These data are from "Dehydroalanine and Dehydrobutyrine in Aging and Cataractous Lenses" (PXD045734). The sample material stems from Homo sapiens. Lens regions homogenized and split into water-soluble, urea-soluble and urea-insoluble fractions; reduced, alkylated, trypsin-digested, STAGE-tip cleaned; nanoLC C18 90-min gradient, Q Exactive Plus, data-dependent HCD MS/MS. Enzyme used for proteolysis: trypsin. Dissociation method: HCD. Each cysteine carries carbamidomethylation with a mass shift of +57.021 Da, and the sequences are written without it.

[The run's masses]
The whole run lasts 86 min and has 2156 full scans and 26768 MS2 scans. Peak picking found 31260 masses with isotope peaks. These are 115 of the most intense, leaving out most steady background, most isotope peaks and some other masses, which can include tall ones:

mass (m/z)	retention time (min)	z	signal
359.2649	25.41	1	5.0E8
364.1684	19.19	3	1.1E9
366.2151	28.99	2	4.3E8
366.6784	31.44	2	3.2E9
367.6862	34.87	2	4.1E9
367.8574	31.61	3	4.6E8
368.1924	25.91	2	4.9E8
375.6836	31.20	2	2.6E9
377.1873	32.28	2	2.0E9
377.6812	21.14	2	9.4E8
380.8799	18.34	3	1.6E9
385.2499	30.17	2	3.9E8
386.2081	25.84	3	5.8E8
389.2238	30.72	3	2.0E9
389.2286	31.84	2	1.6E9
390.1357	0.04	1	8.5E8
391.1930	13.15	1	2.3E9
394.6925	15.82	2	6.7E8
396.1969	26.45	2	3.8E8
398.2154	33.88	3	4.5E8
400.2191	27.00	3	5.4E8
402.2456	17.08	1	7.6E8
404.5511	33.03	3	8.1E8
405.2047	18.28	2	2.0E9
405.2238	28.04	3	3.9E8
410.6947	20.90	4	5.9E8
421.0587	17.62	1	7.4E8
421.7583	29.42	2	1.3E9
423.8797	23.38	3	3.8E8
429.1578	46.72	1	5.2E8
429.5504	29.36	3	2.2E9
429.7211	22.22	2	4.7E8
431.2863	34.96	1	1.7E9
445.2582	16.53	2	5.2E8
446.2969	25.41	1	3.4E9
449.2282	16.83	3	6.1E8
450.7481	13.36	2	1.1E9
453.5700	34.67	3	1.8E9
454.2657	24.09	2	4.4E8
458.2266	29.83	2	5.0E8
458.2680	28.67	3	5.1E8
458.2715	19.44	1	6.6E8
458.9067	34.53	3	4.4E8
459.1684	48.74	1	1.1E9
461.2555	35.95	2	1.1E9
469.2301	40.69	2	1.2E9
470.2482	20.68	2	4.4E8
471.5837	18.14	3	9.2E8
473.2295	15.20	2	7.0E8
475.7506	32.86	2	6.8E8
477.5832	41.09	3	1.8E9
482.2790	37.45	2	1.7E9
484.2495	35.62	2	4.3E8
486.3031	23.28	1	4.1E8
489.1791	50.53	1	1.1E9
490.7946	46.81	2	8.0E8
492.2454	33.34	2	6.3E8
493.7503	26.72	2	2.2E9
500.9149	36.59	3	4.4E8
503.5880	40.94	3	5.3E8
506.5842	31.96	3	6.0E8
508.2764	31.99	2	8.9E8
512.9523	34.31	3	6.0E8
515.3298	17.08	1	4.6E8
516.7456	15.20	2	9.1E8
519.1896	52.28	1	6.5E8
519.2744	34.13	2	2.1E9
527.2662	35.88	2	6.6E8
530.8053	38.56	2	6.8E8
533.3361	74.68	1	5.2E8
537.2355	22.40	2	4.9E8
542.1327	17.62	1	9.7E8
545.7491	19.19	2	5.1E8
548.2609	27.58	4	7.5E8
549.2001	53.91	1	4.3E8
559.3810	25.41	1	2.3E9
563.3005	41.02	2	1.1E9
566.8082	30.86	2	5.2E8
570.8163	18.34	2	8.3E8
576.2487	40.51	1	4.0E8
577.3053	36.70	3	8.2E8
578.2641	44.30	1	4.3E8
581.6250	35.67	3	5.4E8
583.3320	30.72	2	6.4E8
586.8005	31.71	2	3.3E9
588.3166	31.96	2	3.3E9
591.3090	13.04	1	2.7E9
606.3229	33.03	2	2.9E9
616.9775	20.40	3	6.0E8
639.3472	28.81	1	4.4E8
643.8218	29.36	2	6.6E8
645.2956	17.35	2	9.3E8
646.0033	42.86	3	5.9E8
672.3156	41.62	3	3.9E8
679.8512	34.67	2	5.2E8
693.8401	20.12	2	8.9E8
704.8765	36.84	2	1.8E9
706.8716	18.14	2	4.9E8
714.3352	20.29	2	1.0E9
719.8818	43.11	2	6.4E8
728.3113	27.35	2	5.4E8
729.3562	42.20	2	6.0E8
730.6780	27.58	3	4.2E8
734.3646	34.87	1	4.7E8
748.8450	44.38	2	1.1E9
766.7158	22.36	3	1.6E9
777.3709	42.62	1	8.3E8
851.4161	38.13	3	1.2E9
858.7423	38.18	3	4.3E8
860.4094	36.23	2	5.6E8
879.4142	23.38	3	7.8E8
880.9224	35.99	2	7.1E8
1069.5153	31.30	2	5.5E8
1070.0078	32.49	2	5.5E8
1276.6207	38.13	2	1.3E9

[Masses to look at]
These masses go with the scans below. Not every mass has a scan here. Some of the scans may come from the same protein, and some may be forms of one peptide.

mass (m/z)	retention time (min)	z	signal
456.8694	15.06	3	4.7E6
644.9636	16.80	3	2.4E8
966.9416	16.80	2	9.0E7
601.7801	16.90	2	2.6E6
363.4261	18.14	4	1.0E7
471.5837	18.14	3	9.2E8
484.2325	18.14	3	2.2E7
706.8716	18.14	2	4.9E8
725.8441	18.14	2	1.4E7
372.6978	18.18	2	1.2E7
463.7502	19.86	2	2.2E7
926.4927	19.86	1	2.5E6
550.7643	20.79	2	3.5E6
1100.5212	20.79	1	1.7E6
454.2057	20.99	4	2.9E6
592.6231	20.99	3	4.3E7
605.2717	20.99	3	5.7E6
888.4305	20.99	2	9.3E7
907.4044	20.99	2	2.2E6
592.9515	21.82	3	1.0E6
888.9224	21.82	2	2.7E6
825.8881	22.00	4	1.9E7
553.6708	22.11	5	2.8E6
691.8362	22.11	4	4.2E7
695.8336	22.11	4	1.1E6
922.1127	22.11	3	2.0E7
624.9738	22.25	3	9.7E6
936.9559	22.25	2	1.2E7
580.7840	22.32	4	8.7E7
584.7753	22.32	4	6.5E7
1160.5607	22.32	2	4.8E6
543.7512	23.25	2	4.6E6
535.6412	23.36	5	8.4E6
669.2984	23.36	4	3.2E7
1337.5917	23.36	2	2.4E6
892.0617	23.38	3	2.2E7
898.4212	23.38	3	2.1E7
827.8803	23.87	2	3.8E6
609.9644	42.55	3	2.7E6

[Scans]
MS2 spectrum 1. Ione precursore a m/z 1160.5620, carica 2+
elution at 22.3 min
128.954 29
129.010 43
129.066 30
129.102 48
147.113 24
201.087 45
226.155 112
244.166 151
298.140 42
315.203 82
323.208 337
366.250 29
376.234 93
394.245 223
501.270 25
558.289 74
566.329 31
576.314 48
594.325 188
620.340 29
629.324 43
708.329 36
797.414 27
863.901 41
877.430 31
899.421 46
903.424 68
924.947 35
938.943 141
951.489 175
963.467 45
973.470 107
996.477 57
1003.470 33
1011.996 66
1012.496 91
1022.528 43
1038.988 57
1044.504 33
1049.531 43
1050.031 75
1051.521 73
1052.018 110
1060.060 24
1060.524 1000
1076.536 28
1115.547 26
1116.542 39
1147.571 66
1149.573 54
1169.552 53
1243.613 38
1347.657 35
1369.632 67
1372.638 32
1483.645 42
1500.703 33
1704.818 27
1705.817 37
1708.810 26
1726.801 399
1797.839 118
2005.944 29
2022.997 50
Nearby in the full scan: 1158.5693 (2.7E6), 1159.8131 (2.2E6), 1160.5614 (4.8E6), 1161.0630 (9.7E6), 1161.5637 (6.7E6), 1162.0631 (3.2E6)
Explained peaks: no ion series assigned
Peptide candidates: not identified

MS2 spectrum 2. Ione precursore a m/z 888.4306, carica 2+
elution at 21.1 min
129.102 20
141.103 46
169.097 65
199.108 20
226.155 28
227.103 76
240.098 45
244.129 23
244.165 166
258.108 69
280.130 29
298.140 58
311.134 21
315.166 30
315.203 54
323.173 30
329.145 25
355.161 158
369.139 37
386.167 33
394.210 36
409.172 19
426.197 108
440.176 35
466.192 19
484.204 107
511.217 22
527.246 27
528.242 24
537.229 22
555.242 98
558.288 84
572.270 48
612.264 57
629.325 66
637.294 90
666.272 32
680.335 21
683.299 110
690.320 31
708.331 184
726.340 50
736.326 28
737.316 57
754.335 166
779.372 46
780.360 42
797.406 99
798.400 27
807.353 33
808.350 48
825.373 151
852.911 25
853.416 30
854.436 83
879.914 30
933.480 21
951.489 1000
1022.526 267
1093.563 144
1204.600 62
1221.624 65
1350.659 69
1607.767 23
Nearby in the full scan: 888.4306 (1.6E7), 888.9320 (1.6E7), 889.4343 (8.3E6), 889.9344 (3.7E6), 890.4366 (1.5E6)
Explained peaks:
- 244.165: y2 +PK
- 315.203: y3 +A
- 558.288: y6 +GGE
- 629.325: y7 +A
- 854.436: y10 +GPA
- 951.489: y11 +P
- 1022.526: y12 +A
- 1093.563: y13 +A
- 1221.624: y14 +Q
- 1350.659: y15 +E
- 1607.767: y17 +EQ
- 852.911: y18 2+ +P
- 169.097: b2 +AP
- 298.140: b3 +E
- 426.197: b4 +Q
- 555.242: b5 +E
- 683.299: b6 +Q
- 754.335: b7 +A
- 825.373: b8 +A
- 129.102: y1-H2O
- 226.155: y2-H2O
- 933.480: y11-H2O
- 1204.600: y14-NH3
- 280.130: b3-H2O
- 409.172: b4-NH3
- 537.229: b5-H2O
- 666.272: b6-NH3
- 736.326: b7-H2O
- 737.316: b7-NH3
- 808.350: b8-NH3
- 141.103: a2
- 527.246: a5
- 726.340: a7
- 879.914: p-NH3 2+
- 199.108: internal PE-CO
- 227.103: internal PE
- 240.098: internal EQ-H2O
- 258.108: internal EQ
- 311.134: internal EQA-H2O
- 323.173: internal APGP
- 329.145: internal EQA
- 355.161: internal PEQ
- 386.167: internal QEQ
- 394.210: internal PGPAA
- 484.204: internal PEQE
- 612.264: internal PEQEQ
- 853.416: y18 2+ 13C
Peptide candidates:
1. APEQEQAAPGPAAGGEAPK | 99%

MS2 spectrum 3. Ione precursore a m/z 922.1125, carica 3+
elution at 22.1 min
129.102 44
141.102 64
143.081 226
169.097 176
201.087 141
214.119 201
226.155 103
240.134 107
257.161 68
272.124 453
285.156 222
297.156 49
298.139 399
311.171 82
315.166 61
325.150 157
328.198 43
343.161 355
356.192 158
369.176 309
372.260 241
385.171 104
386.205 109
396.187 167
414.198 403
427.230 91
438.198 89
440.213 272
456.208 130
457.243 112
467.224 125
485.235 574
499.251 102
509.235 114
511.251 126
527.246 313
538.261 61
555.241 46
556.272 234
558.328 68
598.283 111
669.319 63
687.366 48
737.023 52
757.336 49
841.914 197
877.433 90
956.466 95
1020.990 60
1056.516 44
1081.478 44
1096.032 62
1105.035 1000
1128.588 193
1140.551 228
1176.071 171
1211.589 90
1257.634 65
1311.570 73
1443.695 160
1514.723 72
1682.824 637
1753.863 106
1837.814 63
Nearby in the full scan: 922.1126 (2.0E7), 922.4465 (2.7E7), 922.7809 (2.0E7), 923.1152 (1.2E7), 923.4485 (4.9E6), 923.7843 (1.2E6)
Explained peaks:
- 372.260: y3 +PKK
- 558.328: y5 +GE
- 687.366: y6 +E
- 1128.588: y10
- 1257.634: y11 +E
- 1443.695: y13 +GE
- 1514.723: y14 +A
- 1682.824: y16 +PA
- 841.914: y16 2+
- 1753.863: y17 +A
- 877.433: y17 2+
- 956.466: y19 2+ +SA
- 1020.990: y20 2+ +E
- 1056.516: y21 2+ +A
- 1105.035: y22 2+ +P
- 1140.551: y23 2+ +A
- 1176.071: y24 2+ +A
- 1211.589: y25 2+ +A
- 143.081: b2 +AA
- 272.124: b3 +E
- 343.161: b4 +A
- 414.198: b5 +A
- 485.235: b6 +A
- 556.272: b7 +A
- 129.102: y1-H2O
- 1096.032: y22-H2O 2+
- 325.150: b4-H2O
- 396.187: b5-H2O
- 467.224: b6-H2O
- 538.261: b7-H2O
- 315.166: a4
- 386.205: a5
- 457.243: a6
- 141.102: internal AP-CO
- 169.097: internal AP
- 201.087: internal AE
- 214.119: internal AAA
- 226.155: internal PK
- 240.134: internal AAP
- 285.156: internal AAAA
- 297.156: internal PAAG
- 298.139: internal PAE
- 311.171: internal AAAP
- 369.176: internal APAE
- 385.171: internal PAES
- 456.208: internal PAESA
- 527.246: internal PAESAA
- 555.241: internal PAAGEE
Peptide candidates:
1. AAEAAAAPAESAAPAAGEEPSKEEGEPKK | 99%

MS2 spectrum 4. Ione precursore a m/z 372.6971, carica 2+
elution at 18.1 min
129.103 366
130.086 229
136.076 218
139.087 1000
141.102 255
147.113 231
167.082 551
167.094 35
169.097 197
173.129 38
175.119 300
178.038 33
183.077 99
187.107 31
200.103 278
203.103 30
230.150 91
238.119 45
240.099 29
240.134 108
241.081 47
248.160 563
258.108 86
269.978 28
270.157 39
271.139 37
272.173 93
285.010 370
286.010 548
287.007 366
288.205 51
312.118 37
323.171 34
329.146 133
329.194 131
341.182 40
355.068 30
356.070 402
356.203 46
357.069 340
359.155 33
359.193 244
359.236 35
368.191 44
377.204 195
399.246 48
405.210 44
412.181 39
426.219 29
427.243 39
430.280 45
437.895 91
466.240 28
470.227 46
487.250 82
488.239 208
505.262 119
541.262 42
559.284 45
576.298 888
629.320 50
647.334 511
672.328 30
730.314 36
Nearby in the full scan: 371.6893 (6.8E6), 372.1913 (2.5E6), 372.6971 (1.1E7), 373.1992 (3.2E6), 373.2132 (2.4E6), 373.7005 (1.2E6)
Explained peaks:
- 147.113: y1 +K
- 248.160: y2 +T
- 377.204: y3 +E
- 505.262: y4 +Q
- 576.298: y5 +A
- 647.334: y6 +A
- 169.097: b2 +PA
- 240.134: b3 +A
- 368.191: b4 +Q
- 129.103: y1-H2O
- 130.086: y1-NH3
- 230.150: y2-H2O
- 359.193: y3-H2O
- 487.250: y4-H2O
- 488.239: y4-NH3
- 629.320: y6-H2O
- 141.102: a2
- 271.139: internal AAQ
- 329.146: internal AQE
- 359.155: internal QET
Peptide candidates:
1. PAAQETK | 99%

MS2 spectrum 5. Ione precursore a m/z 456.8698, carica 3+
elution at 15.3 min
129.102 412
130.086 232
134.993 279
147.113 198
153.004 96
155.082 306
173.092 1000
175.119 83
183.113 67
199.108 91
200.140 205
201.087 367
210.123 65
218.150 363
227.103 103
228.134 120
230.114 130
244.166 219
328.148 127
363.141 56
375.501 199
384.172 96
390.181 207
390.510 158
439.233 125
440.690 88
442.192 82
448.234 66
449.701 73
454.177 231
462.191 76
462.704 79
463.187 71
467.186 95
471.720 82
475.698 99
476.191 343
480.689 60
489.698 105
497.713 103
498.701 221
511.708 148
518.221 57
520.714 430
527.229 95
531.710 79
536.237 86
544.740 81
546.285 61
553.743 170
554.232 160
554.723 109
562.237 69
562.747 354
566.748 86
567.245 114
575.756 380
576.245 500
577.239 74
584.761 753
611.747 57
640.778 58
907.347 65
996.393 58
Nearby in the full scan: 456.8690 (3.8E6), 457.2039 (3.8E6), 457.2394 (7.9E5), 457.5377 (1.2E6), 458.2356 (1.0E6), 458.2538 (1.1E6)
Explained peaks:
- 147.113: y1 +K
- 218.150: y2 +A
- 546.285: y6
- 471.720: y9 2+ +KTE(ca)
- 536.237: y10 2+ +E
- 584.761: y11 2+ +P
- 201.087: b2 +AE
- 476.191: b9 2+
- 511.708: b10 2+ +A
- 611.747: b12 2+ +EA
- 129.102: y1-H2O
- 130.086: y1-NH3
- 200.140: y2-H2O
- 462.704: y9-H2O 2+
- 527.229: y10-H2O 2+
- 575.756: y11-H2O 2+
- 576.245: y11-NH3 2+
- 467.186: b9-H2O 2+
- 173.092: a2
- 199.108: internal EP-CO
- 227.103: internal EP
Peptide candidates:
1. AEPEKTEGAAEAK and a calcium ion in place of two protons (+37.947 Da), position not fixed by the fragments | 90%

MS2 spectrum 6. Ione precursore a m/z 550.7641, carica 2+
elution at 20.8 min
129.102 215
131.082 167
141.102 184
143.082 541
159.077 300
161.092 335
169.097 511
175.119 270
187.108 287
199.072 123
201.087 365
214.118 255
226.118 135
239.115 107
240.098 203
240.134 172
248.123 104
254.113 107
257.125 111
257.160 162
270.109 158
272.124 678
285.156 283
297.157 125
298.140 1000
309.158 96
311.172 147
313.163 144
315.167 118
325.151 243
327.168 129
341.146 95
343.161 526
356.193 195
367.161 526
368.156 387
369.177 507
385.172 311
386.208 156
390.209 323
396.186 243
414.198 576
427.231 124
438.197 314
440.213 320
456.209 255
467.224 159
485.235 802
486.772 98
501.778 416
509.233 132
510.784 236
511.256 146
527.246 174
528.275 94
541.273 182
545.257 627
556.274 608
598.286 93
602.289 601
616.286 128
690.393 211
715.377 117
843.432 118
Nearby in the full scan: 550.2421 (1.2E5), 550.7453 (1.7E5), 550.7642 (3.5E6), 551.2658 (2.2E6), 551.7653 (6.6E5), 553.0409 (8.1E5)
Relative to scan 3, this peptide measures about 1663.80 Da lighter. Shared peaks include that scan's b2, b3, b4, b5, b6 and b7.
Explained peaks:
- 161.092: y2 +AA
- 248.123: y3 +S
- 545.257: y6 +PAE
- 143.082: b2 +AA
- 272.124: b3 +E
- 343.161: b4 +A
- 414.198: b5 +A
- 485.235: b6 +A
- 556.274: b7 +A
- 527.246: y6-H2O
- 598.286: y7-H2O
- 254.113: b3-H2O
- 325.151: b4-H2O
- 396.186: b5-H2O
- 467.224: b6-H2O
- 315.167: a4
- 528.275: a7
- 214.118: internal AAA
- 240.134: internal AAP
- 285.156: internal AAAA
- 298.140: internal PAE
- 311.172: internal AAAP
- 369.177: internal APAE
- 385.172: internal PAES
- 456.209: internal PAESA
Peptide candidates:
1. AAEAAAAPAESAA | 99%

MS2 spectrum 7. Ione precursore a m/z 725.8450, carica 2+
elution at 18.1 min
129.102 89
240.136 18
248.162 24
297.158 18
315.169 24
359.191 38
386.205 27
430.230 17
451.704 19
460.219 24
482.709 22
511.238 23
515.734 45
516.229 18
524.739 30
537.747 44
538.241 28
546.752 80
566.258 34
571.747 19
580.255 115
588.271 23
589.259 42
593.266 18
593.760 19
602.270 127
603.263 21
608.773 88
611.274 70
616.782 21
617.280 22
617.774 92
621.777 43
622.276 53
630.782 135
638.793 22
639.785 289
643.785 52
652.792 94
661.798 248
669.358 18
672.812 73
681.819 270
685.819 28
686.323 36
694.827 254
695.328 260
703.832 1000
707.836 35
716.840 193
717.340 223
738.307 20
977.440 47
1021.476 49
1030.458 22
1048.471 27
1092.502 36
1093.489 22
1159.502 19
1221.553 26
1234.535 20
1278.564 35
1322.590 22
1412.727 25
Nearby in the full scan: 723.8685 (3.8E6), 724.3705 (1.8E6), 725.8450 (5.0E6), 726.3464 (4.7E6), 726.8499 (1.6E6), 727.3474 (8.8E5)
Explained peaks:
- 248.162: y2 +TK
- 1021.476: y10
- 511.238: y10 2+
- 1092.502: y11 +A
- 546.752: y11 2+
- 1221.553: y12 +E
- 611.274: y12 2+
- 1322.590: y13 +T
- 661.798: y13 2+
- 359.191: b3 +KTE
- 430.230: b4 +A
- 669.358: b7 +PAA
- 602.270: b12 2+
- 652.792: b13 2+ +T
- 129.102: y1-H2O
- 537.747: y11-H2O 2+
- 538.241: y11-NH3 2+
- 593.266: b12-H2O 2+
- 593.760: b12-NH3 2+
- 643.785: b13-H2O 2+
- 716.840: p-H2O 2+
- 717.340: p-NH3 2+
- 240.136: internal APA
Peptide candidates:
1. KTEAPAAPAAQETK, carrying a calcium ion in place of two protons (+37.947 Da) at an undetermined site | 90%

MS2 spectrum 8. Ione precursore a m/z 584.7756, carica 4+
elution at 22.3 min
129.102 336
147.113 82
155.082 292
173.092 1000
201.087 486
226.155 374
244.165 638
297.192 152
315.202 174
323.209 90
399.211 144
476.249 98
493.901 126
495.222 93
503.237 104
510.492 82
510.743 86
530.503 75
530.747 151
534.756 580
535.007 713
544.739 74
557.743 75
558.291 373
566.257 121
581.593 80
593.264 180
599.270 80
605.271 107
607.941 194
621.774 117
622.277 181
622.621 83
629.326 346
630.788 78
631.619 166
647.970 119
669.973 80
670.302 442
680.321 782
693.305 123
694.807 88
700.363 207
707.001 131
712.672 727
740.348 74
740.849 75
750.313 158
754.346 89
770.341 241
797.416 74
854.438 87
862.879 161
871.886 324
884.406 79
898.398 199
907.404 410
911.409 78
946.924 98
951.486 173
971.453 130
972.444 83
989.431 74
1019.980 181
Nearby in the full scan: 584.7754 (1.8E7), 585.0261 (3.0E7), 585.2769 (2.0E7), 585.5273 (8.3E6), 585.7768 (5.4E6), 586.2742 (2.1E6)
Explained peaks: no ion series assigned
Peptide candidates: none found

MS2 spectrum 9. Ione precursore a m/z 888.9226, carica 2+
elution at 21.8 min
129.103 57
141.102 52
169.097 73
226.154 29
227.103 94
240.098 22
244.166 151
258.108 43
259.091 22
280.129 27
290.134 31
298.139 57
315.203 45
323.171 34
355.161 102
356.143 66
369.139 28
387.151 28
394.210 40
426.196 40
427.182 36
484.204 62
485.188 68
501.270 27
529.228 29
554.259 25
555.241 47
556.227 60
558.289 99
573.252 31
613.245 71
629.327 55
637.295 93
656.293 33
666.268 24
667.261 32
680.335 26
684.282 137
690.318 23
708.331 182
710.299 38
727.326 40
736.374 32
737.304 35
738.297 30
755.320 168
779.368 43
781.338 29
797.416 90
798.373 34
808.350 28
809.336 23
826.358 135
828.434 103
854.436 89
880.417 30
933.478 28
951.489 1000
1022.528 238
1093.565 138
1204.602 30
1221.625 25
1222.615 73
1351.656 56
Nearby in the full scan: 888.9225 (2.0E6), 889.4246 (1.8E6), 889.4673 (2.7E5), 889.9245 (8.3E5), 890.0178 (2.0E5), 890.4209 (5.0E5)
Against scan 2, this peptide measures about 0.98 Da heavier. Recurring here: scan 2's y2, y3, y6, y7, y10, y11, y12 and y13. Shifted by that mass: that scan's b6 to 684.282, b7 to 755.320, b8 to 826.358, y14 to 1222.615, y15 to 1351.656.
Explained peaks:
- 244.166: y2 +PK
- 315.203: y3 +A
- 501.270: y5 +GE
- 558.289: y6 +G
- 629.327: y7 +A
- 797.416: y9 +PA
- 854.436: y10 +G
- 951.489: y11 +P
- 1022.528: y12 +A
- 1093.565: y13 +A
- 1222.615: y14 +Q(deam)
- 1351.656: y15 +E
- 169.097: b2 +AP
- 298.139: b3 +E
- 426.196: b4 +Q
- 555.241: b5 +E
- 684.282: b6 +Q(deam)
- 755.320: b7 +A
- 826.358: b8 +A
- 129.103: y1-H2O
- 226.154: y2-H2O
- 933.478: y11-H2O
- 1204.602: y14-H2O
- 280.129: b3-H2O
- 666.268: b6-H2O
- 667.261: b6-NH3
- 737.304: b7-H2O
- 738.297: b7-NH3
- 808.350: b8-H2O
- 809.336: b8-NH3
- 141.102: a2
- 656.293: a6
- 727.326: a7
- 880.417: p-NH3 2+
- 227.103: internal PE
- 240.098: internal EQ-H2O
- 258.108: internal EQ
- 259.091: internal EQ(deam)
- 323.171: internal APGP
- 355.161: internal PEQ
- 369.139: internal EQE-H2O
- 387.151: internal EQE
- 394.210: internal PGPAA
- 484.204: internal PEQE
- 613.245: internal PEQEQ(deam)
Peptide candidates:
1. APEQEQ(deam)AAPGPAAGGEAPK | 95%

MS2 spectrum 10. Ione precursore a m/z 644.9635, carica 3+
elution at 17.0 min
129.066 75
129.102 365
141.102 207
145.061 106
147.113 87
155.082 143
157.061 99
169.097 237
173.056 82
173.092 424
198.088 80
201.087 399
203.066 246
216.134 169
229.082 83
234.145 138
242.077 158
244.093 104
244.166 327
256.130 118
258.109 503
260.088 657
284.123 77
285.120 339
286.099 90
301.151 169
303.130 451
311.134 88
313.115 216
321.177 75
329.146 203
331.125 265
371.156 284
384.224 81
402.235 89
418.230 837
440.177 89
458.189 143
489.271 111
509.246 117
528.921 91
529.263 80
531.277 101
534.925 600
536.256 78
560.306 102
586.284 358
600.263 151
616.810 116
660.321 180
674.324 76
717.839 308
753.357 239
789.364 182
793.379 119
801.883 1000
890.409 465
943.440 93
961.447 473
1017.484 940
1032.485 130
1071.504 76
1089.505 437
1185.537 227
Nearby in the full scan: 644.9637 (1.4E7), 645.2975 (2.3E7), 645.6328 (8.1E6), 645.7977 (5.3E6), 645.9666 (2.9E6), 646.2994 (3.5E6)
Explained peaks:
- 147.113: y1 +K
- 234.145: y2 +S
- 321.177: y3 +S
- 418.230: y4 +P
- 489.271: y5 +A
- 560.306: y6 +A
- 1017.484: y11
- 509.246: y11 2+
- 616.810: y13 2+ +SK
- 674.324: y14 2+ +D
- 717.839: y15 2+ +S
- 753.357: y16 2+ +A
- 801.883: y17 2+ +P
- 203.066: b2 +SD
- 260.088: b3 +G
- 331.125: b4 +A
- 129.102: y1-H2O
- 216.134: y2-H2O
- 242.077: b3-H2O
- 313.115: b4-H2O
- 303.130: a4
- 244.093: internal DGA
- 256.130: internal PAS
- 371.156: internal PASD
- 458.189: internal PASDS
- 586.284: internal PASDSK
Peptide candidates:
1. SDGAPASDSKPGSSEAAPSSK | 99%
Probably mixed in: AEGAATEEEGTPK [z=2] - b2 201.087, y2 244.166, b3 258.109, b4 329.146, y4 402.235, y5 531.277, y6 660.321, y7 789.364, y8 890.409, y9 961.447, y10 1032.485, y11 1089.505

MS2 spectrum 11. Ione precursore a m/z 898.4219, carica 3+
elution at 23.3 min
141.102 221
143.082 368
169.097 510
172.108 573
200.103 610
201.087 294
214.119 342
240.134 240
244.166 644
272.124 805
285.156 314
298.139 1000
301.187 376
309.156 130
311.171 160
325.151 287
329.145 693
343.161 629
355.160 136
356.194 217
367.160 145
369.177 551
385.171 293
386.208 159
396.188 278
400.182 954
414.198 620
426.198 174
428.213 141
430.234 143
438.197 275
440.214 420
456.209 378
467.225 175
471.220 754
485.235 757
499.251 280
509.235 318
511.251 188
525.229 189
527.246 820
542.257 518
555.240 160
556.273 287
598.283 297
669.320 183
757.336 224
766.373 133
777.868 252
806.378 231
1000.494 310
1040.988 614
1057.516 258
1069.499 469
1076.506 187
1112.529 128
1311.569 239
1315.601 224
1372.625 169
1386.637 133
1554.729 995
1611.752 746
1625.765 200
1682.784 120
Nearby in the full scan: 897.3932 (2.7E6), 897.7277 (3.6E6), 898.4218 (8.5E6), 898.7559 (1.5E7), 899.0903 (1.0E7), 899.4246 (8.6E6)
Explained peaks: no ion series assigned
Peptide candidates: no confident match

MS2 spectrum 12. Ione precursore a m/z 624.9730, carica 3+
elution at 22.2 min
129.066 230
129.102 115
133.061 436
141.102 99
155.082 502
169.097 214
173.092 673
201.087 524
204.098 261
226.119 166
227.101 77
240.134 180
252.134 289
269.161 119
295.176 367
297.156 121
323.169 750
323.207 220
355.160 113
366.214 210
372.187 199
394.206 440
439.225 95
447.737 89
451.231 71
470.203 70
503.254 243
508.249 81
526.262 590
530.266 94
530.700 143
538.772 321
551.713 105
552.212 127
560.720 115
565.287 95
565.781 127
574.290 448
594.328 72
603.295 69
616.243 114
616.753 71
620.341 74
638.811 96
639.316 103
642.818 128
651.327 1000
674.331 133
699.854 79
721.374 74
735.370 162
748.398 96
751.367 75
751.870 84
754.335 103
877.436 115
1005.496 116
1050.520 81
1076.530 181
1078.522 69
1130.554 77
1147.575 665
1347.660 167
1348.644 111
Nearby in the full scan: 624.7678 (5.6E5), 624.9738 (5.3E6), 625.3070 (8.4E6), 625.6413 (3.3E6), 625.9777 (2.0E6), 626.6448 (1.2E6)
Explained peaks:
- 133.061: y2 +GG
- 204.098: y3 +A
- 372.187: y5 +PA
- 526.262: y7 +PG
- 201.087: b2 +AE
- 594.328: b6
- 603.295: b11 2+
- 638.811: b12 2+ +A
- 1347.660: b13 +A
- 674.331: b13 2+
- 751.367: b15 2+ +PG
- 173.092: a2
- 226.119: internal APG
- 240.134: internal AAP
- 252.134: internal PGP
- 297.156: internal AAPG
- 323.169: internal APGP
- 323.207: internal PPK
- 355.160: internal PEQ
- 394.206: internal PGPAA
- 451.231: internal PGPAAG
- 620.341: internal PPKAPE
- 639.316: b12 2+ 13C
- 751.870: b15 2+ 13C
Peptide candidates:
1. AEPPKAPEQEQAAPGPAAGG | 85%

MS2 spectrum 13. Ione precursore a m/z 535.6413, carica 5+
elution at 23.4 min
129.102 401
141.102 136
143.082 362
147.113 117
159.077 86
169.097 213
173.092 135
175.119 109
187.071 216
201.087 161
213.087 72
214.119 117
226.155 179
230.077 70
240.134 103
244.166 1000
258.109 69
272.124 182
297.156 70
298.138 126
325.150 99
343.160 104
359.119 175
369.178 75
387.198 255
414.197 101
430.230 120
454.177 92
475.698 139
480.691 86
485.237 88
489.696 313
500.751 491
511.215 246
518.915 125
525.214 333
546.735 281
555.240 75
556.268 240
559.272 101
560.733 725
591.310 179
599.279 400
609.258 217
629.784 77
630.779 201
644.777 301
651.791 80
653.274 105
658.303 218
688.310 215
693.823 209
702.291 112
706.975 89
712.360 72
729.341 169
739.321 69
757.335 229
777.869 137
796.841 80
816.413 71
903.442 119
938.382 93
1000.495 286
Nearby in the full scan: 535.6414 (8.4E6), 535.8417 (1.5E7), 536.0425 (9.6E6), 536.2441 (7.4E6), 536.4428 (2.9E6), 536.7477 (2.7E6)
Relative to scan 3, this peptide measures about 90.15 Da lighter. The peaks in common include that scan's b2, b3, b4, b5, b6 and b7.
Explained peaks:
- 147.113: y1 +K
- 244.166: y2 +P
- 430.230: y4 +GE
- 559.272: y5 +E
- 688.310: y6 +E
- 816.413: y7 +K
- 903.442: y8 +S
- 1000.495: y9 +P
- 500.751: y9 2+
- 658.303: y12 2+ +GEE
- 693.823: y13 2+ +A
- 729.341: y14 2+ +A
- 777.869: y15 2+ +P
- 518.915: y15 3+
- 706.975: y21 3+
- 143.082: b2 +AA
- 272.124: b3 +E
- 343.160: b4 +A
- 414.197: b5 +A
- 485.237: b6 +A
- 556.268: b7 +A
- 129.102: y1-H2O
- 226.155: y2-H2O
- 325.150: b4-H2O
- 214.119: internal AAA
- 240.134: internal AAP
- 258.109: internal AGE
- 297.156: internal PAAG
- 555.240: internal PAAGEE
Peptide candidates:
1. AAEAAAAPAESAAPAAGEEPSKEEGEPK with a calcium ion in place of two protons (+37.947 Da) (unlocalised) | 90%

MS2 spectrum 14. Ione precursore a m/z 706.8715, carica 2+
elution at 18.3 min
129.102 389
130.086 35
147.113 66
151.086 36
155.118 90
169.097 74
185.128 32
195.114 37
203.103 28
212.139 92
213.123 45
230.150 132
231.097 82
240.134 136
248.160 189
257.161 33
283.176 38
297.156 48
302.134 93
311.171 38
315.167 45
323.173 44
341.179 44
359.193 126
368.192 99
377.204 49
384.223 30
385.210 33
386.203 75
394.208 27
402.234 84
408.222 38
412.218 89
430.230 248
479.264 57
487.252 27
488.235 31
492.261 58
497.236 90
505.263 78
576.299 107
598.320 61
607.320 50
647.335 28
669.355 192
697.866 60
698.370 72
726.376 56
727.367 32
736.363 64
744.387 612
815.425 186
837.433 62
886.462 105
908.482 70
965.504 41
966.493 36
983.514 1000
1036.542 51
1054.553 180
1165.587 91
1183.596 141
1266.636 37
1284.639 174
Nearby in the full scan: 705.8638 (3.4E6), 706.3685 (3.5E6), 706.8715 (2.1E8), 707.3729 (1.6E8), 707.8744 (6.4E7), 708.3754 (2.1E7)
Relative to scan 7, the neutral mass is about 37.95 Da lighter. Shared peaks include scan 7's b3, b4, b7 and y2. Shifted by that mass, divided by the ion's charge: scan 7's y10 to 983.514, y10 2+ to 492.261, y11 to 1054.553, y12 to 1183.596, y13 to 1284.639.
Explained peaks:
- 147.113: y1 +K
- 248.160: y2 +T
- 377.204: y3 +E
- 505.263: y4 +Q
- 576.299: y5 +A
- 647.335: y6 +A
- 744.387: y7 +P
- 815.425: y8 +A
- 886.462: y9 +A
- 983.514: y10 +P
- 492.261: y10 2+
- 1054.553: y11 +A
- 1183.596: y12 +E
- 1284.639: y13 +T
- 230.150: b2 +KT
- 359.193: b3 +E
- 430.230: b4 +A
- 598.320: b6 +PA
- 669.355: b7 +A
- 908.482: b10 +PAA
- 1036.542: b11 +Q
- 1165.587: b12 +E
- 1266.636: b13 +T
- 129.102: y1-H2O
- 130.086: y1-NH3
- 487.252: y4-H2O
- 488.235: y4-NH3
- 726.376: y7-H2O
- 727.367: y7-NH3
- 965.504: y10-H2O
- 966.493: y10-NH3
- 212.139: b2-H2O
- 213.123: b2-NH3
- 341.179: b3-H2O
- 412.218: b4-H2O
- 402.234: a4
- 697.866: p-H2O 2+
- 169.097: internal AP
- 203.103: internal TE-CO
- 231.097: internal TE
- 240.134: internal APA
- 302.134: internal TEA
- 311.171: internal APAA
- 368.192: internal PAAQ
- 408.222: internal PAAPA
- 479.264: internal PAAPAA
- 497.236: internal PAAQE
- 698.370: p-H2O 2+ 13C
Peptide candidates:
1. KTEAPAAPAAQETK | 99%

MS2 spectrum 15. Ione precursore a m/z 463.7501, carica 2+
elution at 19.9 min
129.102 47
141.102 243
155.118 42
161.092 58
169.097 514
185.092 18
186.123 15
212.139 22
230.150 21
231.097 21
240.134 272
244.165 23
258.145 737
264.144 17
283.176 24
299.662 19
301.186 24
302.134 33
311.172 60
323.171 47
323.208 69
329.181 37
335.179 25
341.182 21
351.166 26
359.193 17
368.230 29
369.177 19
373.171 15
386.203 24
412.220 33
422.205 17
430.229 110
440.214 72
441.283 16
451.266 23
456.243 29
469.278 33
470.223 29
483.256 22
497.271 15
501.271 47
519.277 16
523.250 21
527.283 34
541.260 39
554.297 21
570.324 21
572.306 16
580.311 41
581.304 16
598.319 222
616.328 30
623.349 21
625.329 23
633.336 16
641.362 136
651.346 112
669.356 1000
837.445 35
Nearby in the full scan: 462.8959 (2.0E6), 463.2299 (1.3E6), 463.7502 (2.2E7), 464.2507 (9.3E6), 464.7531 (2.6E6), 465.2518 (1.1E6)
Compared with scan 14, this peptide measures about 486.24 Da lighter. The peaks in common include scan 14's b2, b3, b4, b6 and b7. Moved by the same mass: scan 14's y6 to 161.092 (y2 here), y7 to 258.145 (y3 here), y8 to 329.181 (y4 here), y10 to 497.271 (y6 here).
Explained peaks:
- 161.092: y2 +AA
- 258.145: y3 +P
- 329.181: y4 +A
- 497.271: y6 +PA
- 230.150: b2 +KT
- 359.193: b3 +E
- 430.229: b4 +A
- 527.283: b5 +P
- 264.144: b5 2+
- 598.319: b6 +A
- 299.662: b6 2+
- 669.356: b7 +A
- 335.179: b7 2+
- 837.445: b9 +PA
- 240.134: y3-H2O
- 311.172: y4-H2O
- 212.139: b2-H2O
- 341.182: b3-H2O
- 412.220: b4-H2O
- 580.311: b6-H2O
- 651.346: b7-H2O
- 570.324: a6
- 641.362: a7
- 141.102: internal AP-CO
- 169.097: internal AP
- 231.097: internal TE
- 302.134: internal TEA
- 369.177: internal EAPA
Peptide candidates:
1. KTEAPAAPAA | 99%

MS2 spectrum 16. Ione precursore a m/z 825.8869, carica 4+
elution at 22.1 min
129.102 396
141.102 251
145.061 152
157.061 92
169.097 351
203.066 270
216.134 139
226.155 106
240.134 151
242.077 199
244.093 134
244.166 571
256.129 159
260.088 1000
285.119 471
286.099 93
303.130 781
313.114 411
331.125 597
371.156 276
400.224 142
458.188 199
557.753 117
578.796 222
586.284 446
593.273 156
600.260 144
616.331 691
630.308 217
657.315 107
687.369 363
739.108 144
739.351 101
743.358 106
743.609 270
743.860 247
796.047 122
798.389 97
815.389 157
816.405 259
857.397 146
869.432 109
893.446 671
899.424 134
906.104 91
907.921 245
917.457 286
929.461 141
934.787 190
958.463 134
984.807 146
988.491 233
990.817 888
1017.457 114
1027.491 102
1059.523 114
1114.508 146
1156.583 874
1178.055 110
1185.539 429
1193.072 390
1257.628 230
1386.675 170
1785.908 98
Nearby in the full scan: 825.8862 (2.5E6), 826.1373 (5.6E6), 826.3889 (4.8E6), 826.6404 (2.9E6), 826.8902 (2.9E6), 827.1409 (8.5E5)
Against scan 10, the neutral mass is about 1367.65 Da heavier. Recurring here: that scan's b2, b3 and b4. Shifted by that mass, divided by the ion's charge: scan 10's y11 2+ to 1193.072 (y25 2+ here).
Explained peaks:
- 244.166: y2 +PK
- 616.331: y6
- 687.369: y7 +A
- 816.405: y8 +E
- 917.457: y9 +T
- 988.491: y10 +A
- 1059.523: y11 +A
- 1156.583: y12 +P
- 578.796: y12 2+
- 1257.628: y13 +T
- 1386.675: y14 +E
- 893.446: y18 2+
- 1193.072: y25 2+
- 934.787: y29 3+
- 958.463: y30 3+ +A
- 990.817: y31 3+ +P
- 203.066: b2 +SD
- 260.088: b3 +G
- 331.125: b4 +A
- 129.102: y1-H2O
- 226.155: y2-H2O
- 242.077: b3-H2O
- 313.114: b4-H2O
- 303.130: a4
- 141.102: internal AP-CO
- 145.061: internal GS
- 169.097: internal AP
- 216.134: internal SK
- 240.134: internal APA
- 244.093: internal DGA
- 256.129: internal PAS
- 371.156: internal PASD
- 458.188: internal PASDS
- 586.284: internal PASDSK
- 630.308: internal PSSKET
Peptide candidates:
1. SDGAPASDSKPGSSEAAPSSKETPAATEAPSSTPK | 99%

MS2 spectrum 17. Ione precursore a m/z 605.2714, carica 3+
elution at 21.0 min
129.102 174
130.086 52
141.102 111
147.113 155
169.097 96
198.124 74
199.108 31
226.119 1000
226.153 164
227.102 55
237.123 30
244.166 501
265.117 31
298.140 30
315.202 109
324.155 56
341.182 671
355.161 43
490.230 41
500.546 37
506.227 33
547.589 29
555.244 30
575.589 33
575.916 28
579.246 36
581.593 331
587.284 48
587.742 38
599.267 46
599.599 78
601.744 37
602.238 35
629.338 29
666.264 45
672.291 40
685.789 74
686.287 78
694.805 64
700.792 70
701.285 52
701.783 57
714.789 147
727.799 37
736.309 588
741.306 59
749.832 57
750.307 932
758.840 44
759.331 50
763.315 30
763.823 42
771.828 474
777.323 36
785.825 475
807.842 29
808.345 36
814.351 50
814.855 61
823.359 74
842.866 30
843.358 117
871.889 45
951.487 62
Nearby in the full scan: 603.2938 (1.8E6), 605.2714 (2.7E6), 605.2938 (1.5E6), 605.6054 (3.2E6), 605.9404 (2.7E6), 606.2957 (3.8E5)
Compared with scan 2, the neutral mass is about 37.95 Da heavier. Shared peaks include scan 2's b2, b3, y2, y3 and y11. Moved by the same mass, divided by the ion's charge: scan 2's y18 2+ to 871.889.
Explained peaks:
- 147.113: y1 +K
- 244.166: y2 +P
- 315.202: y3 +A
- 951.487: y11
- 694.805: y15 2+
- 758.840: y16 2+ +Q
- 506.227: y16 3+
- 823.359: y17 2+ +E
- 871.889: y18 2+ +P
- 581.593: y18 3+
- 169.097: b2 +AP
- 298.140: b3 +E
- 129.102: y1-H2O
- 130.086: y1-NH3
- 749.832: y16-H2O 2+
- 814.351: y17-H2O 2+
- 814.855: y17-NH3 2+
- 141.102: a2
- 599.267: p-H2O 3+
- 599.599: p-NH3 3+
- 226.119: internal APG
- 355.161: internal PEQ
Peptide candidates:
1. APEQEQAAPGPAAGGEAPK and a calcium ion in place of two protons (+37.947 Da), position not fixed by the fragments | 90%

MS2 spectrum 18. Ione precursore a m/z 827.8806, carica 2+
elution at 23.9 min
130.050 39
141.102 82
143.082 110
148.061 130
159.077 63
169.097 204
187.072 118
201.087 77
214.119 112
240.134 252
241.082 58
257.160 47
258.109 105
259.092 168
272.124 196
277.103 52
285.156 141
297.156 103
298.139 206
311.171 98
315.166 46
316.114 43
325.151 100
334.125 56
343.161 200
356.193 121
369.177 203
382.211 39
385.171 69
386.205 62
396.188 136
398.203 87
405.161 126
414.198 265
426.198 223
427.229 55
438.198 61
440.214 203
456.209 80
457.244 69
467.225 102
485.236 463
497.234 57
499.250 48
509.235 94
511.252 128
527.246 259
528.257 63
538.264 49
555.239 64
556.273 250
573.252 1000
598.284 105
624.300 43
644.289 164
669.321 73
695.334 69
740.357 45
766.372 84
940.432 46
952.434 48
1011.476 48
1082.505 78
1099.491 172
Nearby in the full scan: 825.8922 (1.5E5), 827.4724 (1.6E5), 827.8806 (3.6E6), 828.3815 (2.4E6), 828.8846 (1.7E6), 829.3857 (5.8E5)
Against scan 6, this peptide measures about 554.23 Da heavier. The peaks in common include that scan's b2, b3, b4, b5, b6 and b7. Moved by the same mass: that scan's y6 to 1099.491 (y12 here).
Explained peaks:
- 148.061: y1 +E
- 277.103: y2 +E
- 334.125: y3 +G
- 405.161: y4 +A
- 573.252: y6 +PA
- 644.289: y7 +A
- 1099.491: y12
- 143.082: b2 +AA
- 272.124: b3 +E
- 343.161: b4 +A
- 414.198: b5 +A
- 485.236: b6 +A
- 556.273: b7 +A
- 940.432: b11
- 1011.476: b12 +A
- 1082.505: b13 +A
- 130.050: y1-H2O
- 259.092: y2-H2O
- 316.114: y3-H2O
- 555.239: y6-H2O
- 325.151: b4-H2O
- 396.188: b5-H2O
- 467.225: b6-H2O
- 538.264: b7-H2O
- 315.166: a4
- 386.205: a5
- 457.244: a6
- 141.102: internal AP-CO
- 159.077: internal SA
- 169.097: internal AP
- 187.072: internal GE
- 201.087: internal AE
- 214.119: internal AAA
- 240.134: internal AAP
- 258.109: internal AGE
- 285.156: internal AAAA
- 297.156: internal PAAG
- 298.139: internal PAE
- 311.171: internal AAAP
- 369.177: internal APAE
- 385.171: internal PAES
- 426.198: internal PAAGE
- 456.209: internal PAESA
- 527.246: internal PAESAA
Peptide candidates:
1. AAEAAAAPAESAAPAAGEE | 99%

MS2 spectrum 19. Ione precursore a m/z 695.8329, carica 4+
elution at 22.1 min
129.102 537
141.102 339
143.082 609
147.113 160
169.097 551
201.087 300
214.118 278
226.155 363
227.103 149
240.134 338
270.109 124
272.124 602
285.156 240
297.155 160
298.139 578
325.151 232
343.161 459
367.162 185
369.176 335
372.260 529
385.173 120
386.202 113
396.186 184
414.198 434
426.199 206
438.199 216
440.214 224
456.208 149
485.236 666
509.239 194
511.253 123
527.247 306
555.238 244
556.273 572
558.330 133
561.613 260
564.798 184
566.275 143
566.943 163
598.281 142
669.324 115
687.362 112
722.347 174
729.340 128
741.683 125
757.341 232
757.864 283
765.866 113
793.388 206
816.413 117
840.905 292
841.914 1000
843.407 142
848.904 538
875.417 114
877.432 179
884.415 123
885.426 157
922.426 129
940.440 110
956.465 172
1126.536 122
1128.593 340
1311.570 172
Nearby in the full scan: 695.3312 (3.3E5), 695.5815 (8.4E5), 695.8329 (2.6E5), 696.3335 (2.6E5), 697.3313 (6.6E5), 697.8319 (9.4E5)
Against scan 3, this peptide measures about 15.99 Da heavier. Shared peaks include scan 3's b7, y3, y5, y6, y10, y16 2+, y17 2+ and y19 2+.
Explained peaks:
- 147.113: y1 +K
- 372.260: y3 +PK
- 558.330: y5 +GE
- 687.362: y6 +E
- 816.413: y7 +E
- 1128.593: y10 +PSK
- 564.798: y10 2+
- 722.347: y13 2+ +GEE
- 757.864: y14 2+ +A
- 793.388: y15 2+ +A
- 841.914: y16 2+ +P
- 561.613: y16 3+
- 877.432: y17 2+ +A
- 956.465: y19 2+ +SA
- 143.082: b2 +AA
- 272.124: b3 +E
- 343.161: b4 +A
- 414.198: b5 +A
- 485.236: b6 +A
- 556.273: b7 +A
- 669.324: b8 +P(ox)
- 129.102: y1-H2O
- 325.151: b4-H2O
- 396.186: b5-H2O
- 386.202: a5
- 141.102: internal AP-CO
- 169.097: internal AP
- 201.087: internal AE
- 214.118: internal AAA
- 226.155: internal PK
- 227.103: internal EP
- 240.134: internal AAP
- 285.156: internal AAAA
- 297.155: internal PAAG
- 385.173: internal AP(ox)AE
- 426.199: internal PAAGE
- 555.238: internal PAAGEE
Peptide candidates:
1. AAEAAAAP(ox)AESAAPAAGEEPSKEEGEPKK | 65%

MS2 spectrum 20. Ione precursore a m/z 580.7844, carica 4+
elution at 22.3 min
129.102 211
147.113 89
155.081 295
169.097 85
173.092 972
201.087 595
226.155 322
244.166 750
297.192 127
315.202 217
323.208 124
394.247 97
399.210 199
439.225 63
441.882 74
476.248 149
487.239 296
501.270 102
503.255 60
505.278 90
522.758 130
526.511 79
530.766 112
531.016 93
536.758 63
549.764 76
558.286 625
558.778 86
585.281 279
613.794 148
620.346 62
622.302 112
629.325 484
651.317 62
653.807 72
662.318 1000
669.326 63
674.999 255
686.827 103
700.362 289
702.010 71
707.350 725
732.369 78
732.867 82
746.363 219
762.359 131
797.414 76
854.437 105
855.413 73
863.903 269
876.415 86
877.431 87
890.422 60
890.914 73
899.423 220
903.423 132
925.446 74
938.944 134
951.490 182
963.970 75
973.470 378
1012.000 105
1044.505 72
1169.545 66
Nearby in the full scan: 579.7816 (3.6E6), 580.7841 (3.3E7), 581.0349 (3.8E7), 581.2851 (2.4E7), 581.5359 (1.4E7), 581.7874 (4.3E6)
Explained peaks: no ion series assigned
Peptide candidates: no reliable match

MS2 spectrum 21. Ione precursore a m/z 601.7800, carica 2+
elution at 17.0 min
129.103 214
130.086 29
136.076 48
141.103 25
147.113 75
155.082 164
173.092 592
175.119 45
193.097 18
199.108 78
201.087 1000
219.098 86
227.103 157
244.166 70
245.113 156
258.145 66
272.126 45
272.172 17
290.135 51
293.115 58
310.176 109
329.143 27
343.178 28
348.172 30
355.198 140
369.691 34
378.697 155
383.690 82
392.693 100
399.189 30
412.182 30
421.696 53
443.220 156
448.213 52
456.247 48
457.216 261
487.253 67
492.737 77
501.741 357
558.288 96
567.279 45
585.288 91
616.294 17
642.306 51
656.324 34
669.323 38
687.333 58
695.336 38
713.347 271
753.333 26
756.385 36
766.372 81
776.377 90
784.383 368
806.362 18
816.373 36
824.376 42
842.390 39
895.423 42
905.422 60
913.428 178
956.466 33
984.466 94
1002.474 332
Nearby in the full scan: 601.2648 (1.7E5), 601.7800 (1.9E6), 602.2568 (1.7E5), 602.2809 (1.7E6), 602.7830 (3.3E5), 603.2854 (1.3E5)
Explained peaks:
- 219.098: y2 +EA
- 290.135: y3 +A
- 776.377: y8
- 905.422: y9 +E
- 1002.474: y10 +P
- 501.741: y10 2+
- 201.087: b2 +AE
- 656.324: b6
- 842.390: b8 +EG
- 421.696: b8 2+
- 913.428: b9 +A
- 457.216: b9 2+
- 984.466: b10 +A
- 492.737: b10 2+
- 272.126: y3-H2O
- 824.376: b8-H2O
- 895.423: b9-H2O
- 448.213: b9-H2O 2+
- 173.092: a2
- 956.466: a10
- 199.108: internal EP-CO
- 227.103: internal EP
- 258.145: internal EK
- 329.143: internal EGAA
- 355.198: internal PEK
- 456.247: internal PEKT
- 585.288: internal PEKTE
- 642.306: internal PEKTEG
Peptide candidates:
1. AEPEKTEGAAEA | 95%

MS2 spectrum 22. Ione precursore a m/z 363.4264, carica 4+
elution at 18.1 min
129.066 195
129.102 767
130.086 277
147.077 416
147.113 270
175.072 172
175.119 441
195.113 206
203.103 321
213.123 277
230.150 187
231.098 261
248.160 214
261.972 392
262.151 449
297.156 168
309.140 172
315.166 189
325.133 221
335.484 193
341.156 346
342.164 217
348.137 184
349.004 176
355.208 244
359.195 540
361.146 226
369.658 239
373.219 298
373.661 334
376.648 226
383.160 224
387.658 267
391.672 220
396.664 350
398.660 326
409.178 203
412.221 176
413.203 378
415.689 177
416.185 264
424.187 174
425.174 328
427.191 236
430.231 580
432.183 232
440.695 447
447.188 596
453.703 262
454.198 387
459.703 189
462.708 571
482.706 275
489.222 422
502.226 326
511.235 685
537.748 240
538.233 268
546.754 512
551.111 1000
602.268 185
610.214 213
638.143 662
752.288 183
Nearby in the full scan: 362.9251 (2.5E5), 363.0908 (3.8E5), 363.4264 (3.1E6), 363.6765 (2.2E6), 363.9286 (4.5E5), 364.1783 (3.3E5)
Same neutral mass as scan 7, at another charge and at about the same time. Recurring here: that scan's b3, b4, b12 2+, y2, y10 2+ and y11 2+.
Explained peaks:
- 147.113: y1 +K
- 248.160: y2 +T
- 391.672: y7 2+
- 427.191: y8 2+ +A
- 462.708: y9 2+ +A
- 511.235: y10 2+ +P
- 546.754: y11 2+ +A
- 230.150: b2 +KT
- 359.195: b3 +E
- 430.231: b4 +A
- 602.268: b12 2+
- 129.102: y1-H2O
- 130.086: y1-NH3
- 383.160: y7-NH3 2+
- 453.703: y9-H2O 2+
- 454.198: y9-NH3 2+
- 502.226: y10-H2O 2+
- 537.748: y11-H2O 2+
- 213.123: b2-NH3
- 342.164: b3-NH3
- 412.221: b4-H2O
- 413.203: b4-NH3
Peptide candidates:
1. KTEAPAAPAAQETK + a calcium ion in place of two protons (+37.947 Da) (site open) | 90%

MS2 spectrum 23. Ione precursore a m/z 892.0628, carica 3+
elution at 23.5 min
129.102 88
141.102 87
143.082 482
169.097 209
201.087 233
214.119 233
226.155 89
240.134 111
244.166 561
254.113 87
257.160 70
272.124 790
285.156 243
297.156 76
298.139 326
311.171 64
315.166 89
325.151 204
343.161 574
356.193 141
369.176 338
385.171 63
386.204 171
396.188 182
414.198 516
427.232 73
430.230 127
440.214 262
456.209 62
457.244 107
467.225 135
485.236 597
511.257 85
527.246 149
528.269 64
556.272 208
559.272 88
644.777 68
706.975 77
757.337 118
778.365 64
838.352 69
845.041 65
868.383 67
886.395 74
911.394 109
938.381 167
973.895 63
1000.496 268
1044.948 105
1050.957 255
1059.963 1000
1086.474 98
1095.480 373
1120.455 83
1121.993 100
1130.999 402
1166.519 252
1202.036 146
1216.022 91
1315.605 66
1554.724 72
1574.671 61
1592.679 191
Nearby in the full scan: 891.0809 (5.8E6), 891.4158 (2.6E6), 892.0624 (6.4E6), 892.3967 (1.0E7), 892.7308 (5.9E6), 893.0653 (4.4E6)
Explained peaks:
- 244.166: y2 +PK
- 430.230: y4 +GE
- 559.272: y5 +E
- 1000.496: y9
- 1315.605: y12 +GEE
- 1554.724: y15 +PAA
- 1059.963: y21 2+
- 1095.480: y22 2+ +A
- 1130.999: y23 2+ +A
- 1166.519: y24 2+ +A
- 1202.036: y25 2+ +A
- 868.383: y27 3+ +AE
- 143.082: b2 +AA
- 272.124: b3 +E
- 343.161: b4 +A
- 414.198: b5 +A
- 485.236: b6 +A
- 556.272: b7 +A
- 1120.455: b13
- 1216.022: b26 2+
- 129.102: y1-H2O
- 226.155: y2-H2O
- 1050.957: y21-H2O 2+
- 1086.474: y22-H2O 2+
- 1121.993: y23-H2O 2+
- 254.113: b3-H2O
- 325.151: b4-H2O
- 396.188: b5-H2O
- 467.225: b6-H2O
- 315.166: a4
- 386.204: a5
- 457.244: a6
- 886.395: p-NH3 3+
- 141.102: internal AP-CO
- 169.097: internal AP
- 201.087: internal AE
- 214.119: internal AAA
- 240.134: internal AAP
- 285.156: internal AAAA
- 297.156: internal PAAG
- 311.171: internal AAAP
Peptide candidates:
1. AAEAAAAPAESAAPAAGEEPSKEEGEPK + a calcium ion in place of two protons (+37.947 Da) (site open) | 40%

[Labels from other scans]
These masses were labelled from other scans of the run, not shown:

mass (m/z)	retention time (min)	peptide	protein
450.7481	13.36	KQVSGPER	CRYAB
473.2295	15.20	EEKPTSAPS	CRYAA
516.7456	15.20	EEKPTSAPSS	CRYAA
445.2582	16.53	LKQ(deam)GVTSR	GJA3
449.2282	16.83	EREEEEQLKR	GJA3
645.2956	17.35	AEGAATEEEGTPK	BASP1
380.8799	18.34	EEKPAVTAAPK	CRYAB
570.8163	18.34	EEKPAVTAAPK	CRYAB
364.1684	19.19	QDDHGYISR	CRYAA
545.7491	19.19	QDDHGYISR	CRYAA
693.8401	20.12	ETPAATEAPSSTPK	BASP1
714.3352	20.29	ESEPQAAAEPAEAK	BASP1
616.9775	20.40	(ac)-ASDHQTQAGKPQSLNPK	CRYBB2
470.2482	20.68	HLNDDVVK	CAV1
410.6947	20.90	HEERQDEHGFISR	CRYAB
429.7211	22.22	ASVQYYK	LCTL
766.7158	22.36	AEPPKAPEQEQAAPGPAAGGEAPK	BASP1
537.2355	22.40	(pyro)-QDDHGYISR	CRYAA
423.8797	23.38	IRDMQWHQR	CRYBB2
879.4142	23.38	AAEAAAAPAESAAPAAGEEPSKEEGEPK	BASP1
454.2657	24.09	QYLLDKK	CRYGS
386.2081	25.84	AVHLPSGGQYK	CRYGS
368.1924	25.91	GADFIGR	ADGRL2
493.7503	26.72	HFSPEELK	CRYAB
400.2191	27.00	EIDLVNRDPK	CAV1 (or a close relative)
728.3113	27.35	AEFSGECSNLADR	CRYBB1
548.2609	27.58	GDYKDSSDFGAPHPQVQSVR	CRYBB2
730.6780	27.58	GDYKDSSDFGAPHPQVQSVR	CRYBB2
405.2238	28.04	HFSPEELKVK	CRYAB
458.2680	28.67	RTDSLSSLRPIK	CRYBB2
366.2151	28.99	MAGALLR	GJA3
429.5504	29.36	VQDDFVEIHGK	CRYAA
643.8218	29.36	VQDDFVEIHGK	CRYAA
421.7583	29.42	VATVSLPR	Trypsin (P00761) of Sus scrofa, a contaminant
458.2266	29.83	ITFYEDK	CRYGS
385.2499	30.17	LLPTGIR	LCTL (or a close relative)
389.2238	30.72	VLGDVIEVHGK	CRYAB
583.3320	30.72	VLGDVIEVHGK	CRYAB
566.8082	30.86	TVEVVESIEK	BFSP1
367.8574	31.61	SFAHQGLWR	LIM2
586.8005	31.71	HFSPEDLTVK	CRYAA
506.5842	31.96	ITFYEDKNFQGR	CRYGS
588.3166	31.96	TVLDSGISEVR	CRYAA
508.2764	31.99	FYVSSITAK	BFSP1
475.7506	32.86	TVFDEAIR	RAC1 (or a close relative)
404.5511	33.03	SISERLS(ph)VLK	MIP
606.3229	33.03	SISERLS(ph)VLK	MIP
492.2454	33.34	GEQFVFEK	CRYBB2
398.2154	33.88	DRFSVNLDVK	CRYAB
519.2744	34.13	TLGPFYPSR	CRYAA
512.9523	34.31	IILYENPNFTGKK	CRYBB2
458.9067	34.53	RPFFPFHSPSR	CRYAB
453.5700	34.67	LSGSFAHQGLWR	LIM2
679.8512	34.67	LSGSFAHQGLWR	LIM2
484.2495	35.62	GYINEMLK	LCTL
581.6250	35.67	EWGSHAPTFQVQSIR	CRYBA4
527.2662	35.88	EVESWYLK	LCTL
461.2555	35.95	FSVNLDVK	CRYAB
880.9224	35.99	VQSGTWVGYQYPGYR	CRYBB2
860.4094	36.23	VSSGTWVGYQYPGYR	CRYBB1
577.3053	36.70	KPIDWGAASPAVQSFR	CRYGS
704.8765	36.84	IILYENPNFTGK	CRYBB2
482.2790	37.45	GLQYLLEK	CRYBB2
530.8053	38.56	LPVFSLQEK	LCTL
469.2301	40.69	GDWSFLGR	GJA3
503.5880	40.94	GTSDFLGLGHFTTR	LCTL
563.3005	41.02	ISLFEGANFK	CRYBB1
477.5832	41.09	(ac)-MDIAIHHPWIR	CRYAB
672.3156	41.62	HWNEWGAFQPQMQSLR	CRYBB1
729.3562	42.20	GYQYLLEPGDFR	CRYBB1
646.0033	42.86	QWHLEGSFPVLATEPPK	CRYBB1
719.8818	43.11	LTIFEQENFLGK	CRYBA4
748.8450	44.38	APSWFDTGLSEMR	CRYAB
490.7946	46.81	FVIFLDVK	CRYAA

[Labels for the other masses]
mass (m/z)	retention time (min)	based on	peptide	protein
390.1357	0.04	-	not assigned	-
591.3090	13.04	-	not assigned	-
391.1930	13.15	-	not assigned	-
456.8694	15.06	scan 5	AEPEKTEGAAEAK and a calcium ion in place of two protons (+37.947 Da), position not fixed by the fragments	BASP1
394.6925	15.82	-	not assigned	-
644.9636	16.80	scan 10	SDGAPASDSKPGSSEAAPSSK	BASP1
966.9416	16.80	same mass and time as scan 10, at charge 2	SDGAPASDSKPGSSEAAPSSK	BASP1
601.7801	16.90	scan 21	AEPEKTEGAAEA	BASP1
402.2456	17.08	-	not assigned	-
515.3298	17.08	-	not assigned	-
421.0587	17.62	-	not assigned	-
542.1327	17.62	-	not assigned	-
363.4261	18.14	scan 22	KTEAPAAPAAQETK with a calcium ion in place of two protons (+37.947 Da) (unlocalised)	BASP1
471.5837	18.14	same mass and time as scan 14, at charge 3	KTEAPAAPAAQETK	BASP1
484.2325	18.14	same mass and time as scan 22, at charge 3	KTEAPAAPAAQETK, carrying a calcium ion in place of two protons (+37.947 Da) at an undetermined site	BASP1
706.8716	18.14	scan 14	KTEAPAAPAAQETK	BASP1
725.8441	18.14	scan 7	KTEAPAAPAAQETK, carrying a calcium ion in place of two protons (+37.947 Da) at an undetermined site	BASP1
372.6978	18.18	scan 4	PAAQETK	BASP1
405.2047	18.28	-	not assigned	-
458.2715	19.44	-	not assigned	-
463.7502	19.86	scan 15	KTEAPAAPAA	BASP1
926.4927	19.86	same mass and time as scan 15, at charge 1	KTEAPAAPAA	BASP1
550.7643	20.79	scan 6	AAEAAAAPAESAA	BASP1
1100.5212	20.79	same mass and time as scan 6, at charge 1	AAEAAAAPAESAA	BASP1
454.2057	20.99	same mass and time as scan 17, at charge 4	APEQEQAAPGPAAGGEAPK, carrying a calcium ion in place of two protons (+37.947 Da) at an undetermined site	BASP1
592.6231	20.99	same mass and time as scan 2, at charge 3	APEQEQAAPGPAAGGEAPK	BASP1
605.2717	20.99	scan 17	APEQEQAAPGPAAGGEAPK with a calcium ion in place of two protons (+37.947 Da) (unlocalised)	BASP1
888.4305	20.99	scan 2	APEQEQAAPGPAAGGEAPK	BASP1
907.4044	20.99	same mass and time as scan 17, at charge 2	APEQEQAAPGPAAGGEAPK plus a calcium ion in place of two protons (+37.947 Da), site not determined	BASP1
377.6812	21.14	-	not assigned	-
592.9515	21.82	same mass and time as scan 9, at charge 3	APEQEQ(deam)AAPGPAAGGEAPK	BASP1
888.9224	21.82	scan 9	APEQEQ(deam)AAPGPAAGGEAPK	BASP1
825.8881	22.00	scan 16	SDGAPASDSKPGSSEAAPSSKETPAATEAPSSTPK	BASP1
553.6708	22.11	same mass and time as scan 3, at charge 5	AAEAAAAPAESAAPAAGEEPSKEEGEPKK	BASP1
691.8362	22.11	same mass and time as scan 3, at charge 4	AAEAAAAPAESAAPAAGEEPSKEEGEPKK	BASP1
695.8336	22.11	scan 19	AAEAAAAP(ox)AESAAPAAGEEPSKEEGEPKK (uncertain)	BASP1, if the peptide is right
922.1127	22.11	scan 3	AAEAAAAPAESAAPAAGEEPSKEEGEPKK	BASP1
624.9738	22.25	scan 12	AEPPKAPEQEQAAPGPAAGG	BASP1
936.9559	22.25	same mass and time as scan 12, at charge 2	AEPPKAPEQEQAAPGPAAGG	BASP1
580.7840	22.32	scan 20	not assigned	-
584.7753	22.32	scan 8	not assigned	-
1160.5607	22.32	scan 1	not assigned	-
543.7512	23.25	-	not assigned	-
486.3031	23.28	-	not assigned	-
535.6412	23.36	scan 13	AAEAAAAPAESAAPAAGEEPSKEEGEPK with a calcium ion in place of two protons (+37.947 Da) (unlocalised)	BASP1
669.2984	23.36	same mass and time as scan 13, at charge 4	AAEAAAAPAESAAPAAGEEPSKEEGEPK with a calcium ion in place of two protons (+37.947 Da); the site is not settled	BASP1
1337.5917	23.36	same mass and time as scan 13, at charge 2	AAEAAAAPAESAAPAAGEEPSKEEGEPK plus a calcium ion in place of two protons (+37.947 Da), site not determined	BASP1
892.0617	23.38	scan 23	AAEAAAAPAESAAPAAGEEPSKEEGEPK with a calcium ion in place of two protons (+37.947 Da); the site is not settled (only a guess)	BASP1, if the peptide is right
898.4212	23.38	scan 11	not assigned	-
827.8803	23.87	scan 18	AAEAAAAPAESAAPAAGEE	BASP1
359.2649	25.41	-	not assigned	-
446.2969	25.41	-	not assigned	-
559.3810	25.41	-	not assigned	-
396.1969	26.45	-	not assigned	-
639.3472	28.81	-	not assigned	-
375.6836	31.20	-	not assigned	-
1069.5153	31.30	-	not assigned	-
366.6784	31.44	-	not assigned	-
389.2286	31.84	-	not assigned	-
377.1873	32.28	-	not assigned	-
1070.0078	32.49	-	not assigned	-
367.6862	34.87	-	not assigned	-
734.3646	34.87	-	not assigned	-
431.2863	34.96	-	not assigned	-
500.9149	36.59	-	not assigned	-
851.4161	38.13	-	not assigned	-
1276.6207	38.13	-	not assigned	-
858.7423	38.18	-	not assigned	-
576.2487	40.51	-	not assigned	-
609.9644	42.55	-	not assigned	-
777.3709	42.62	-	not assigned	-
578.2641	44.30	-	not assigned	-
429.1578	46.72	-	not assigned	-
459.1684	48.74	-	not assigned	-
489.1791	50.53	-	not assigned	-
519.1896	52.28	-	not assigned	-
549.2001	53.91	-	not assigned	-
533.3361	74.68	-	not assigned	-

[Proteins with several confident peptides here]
- Scans 2, 3, 4, 5, 6, 7, 9, 10, 12, 13, 14, 15, 16, 17, 18, 21 and 22: 13 peptides of Brain acid soluble protein 1 (BASP1, P80723). These scans cover residues 85-198 of its 227 residues. Scans 19 and 23 may belong here too.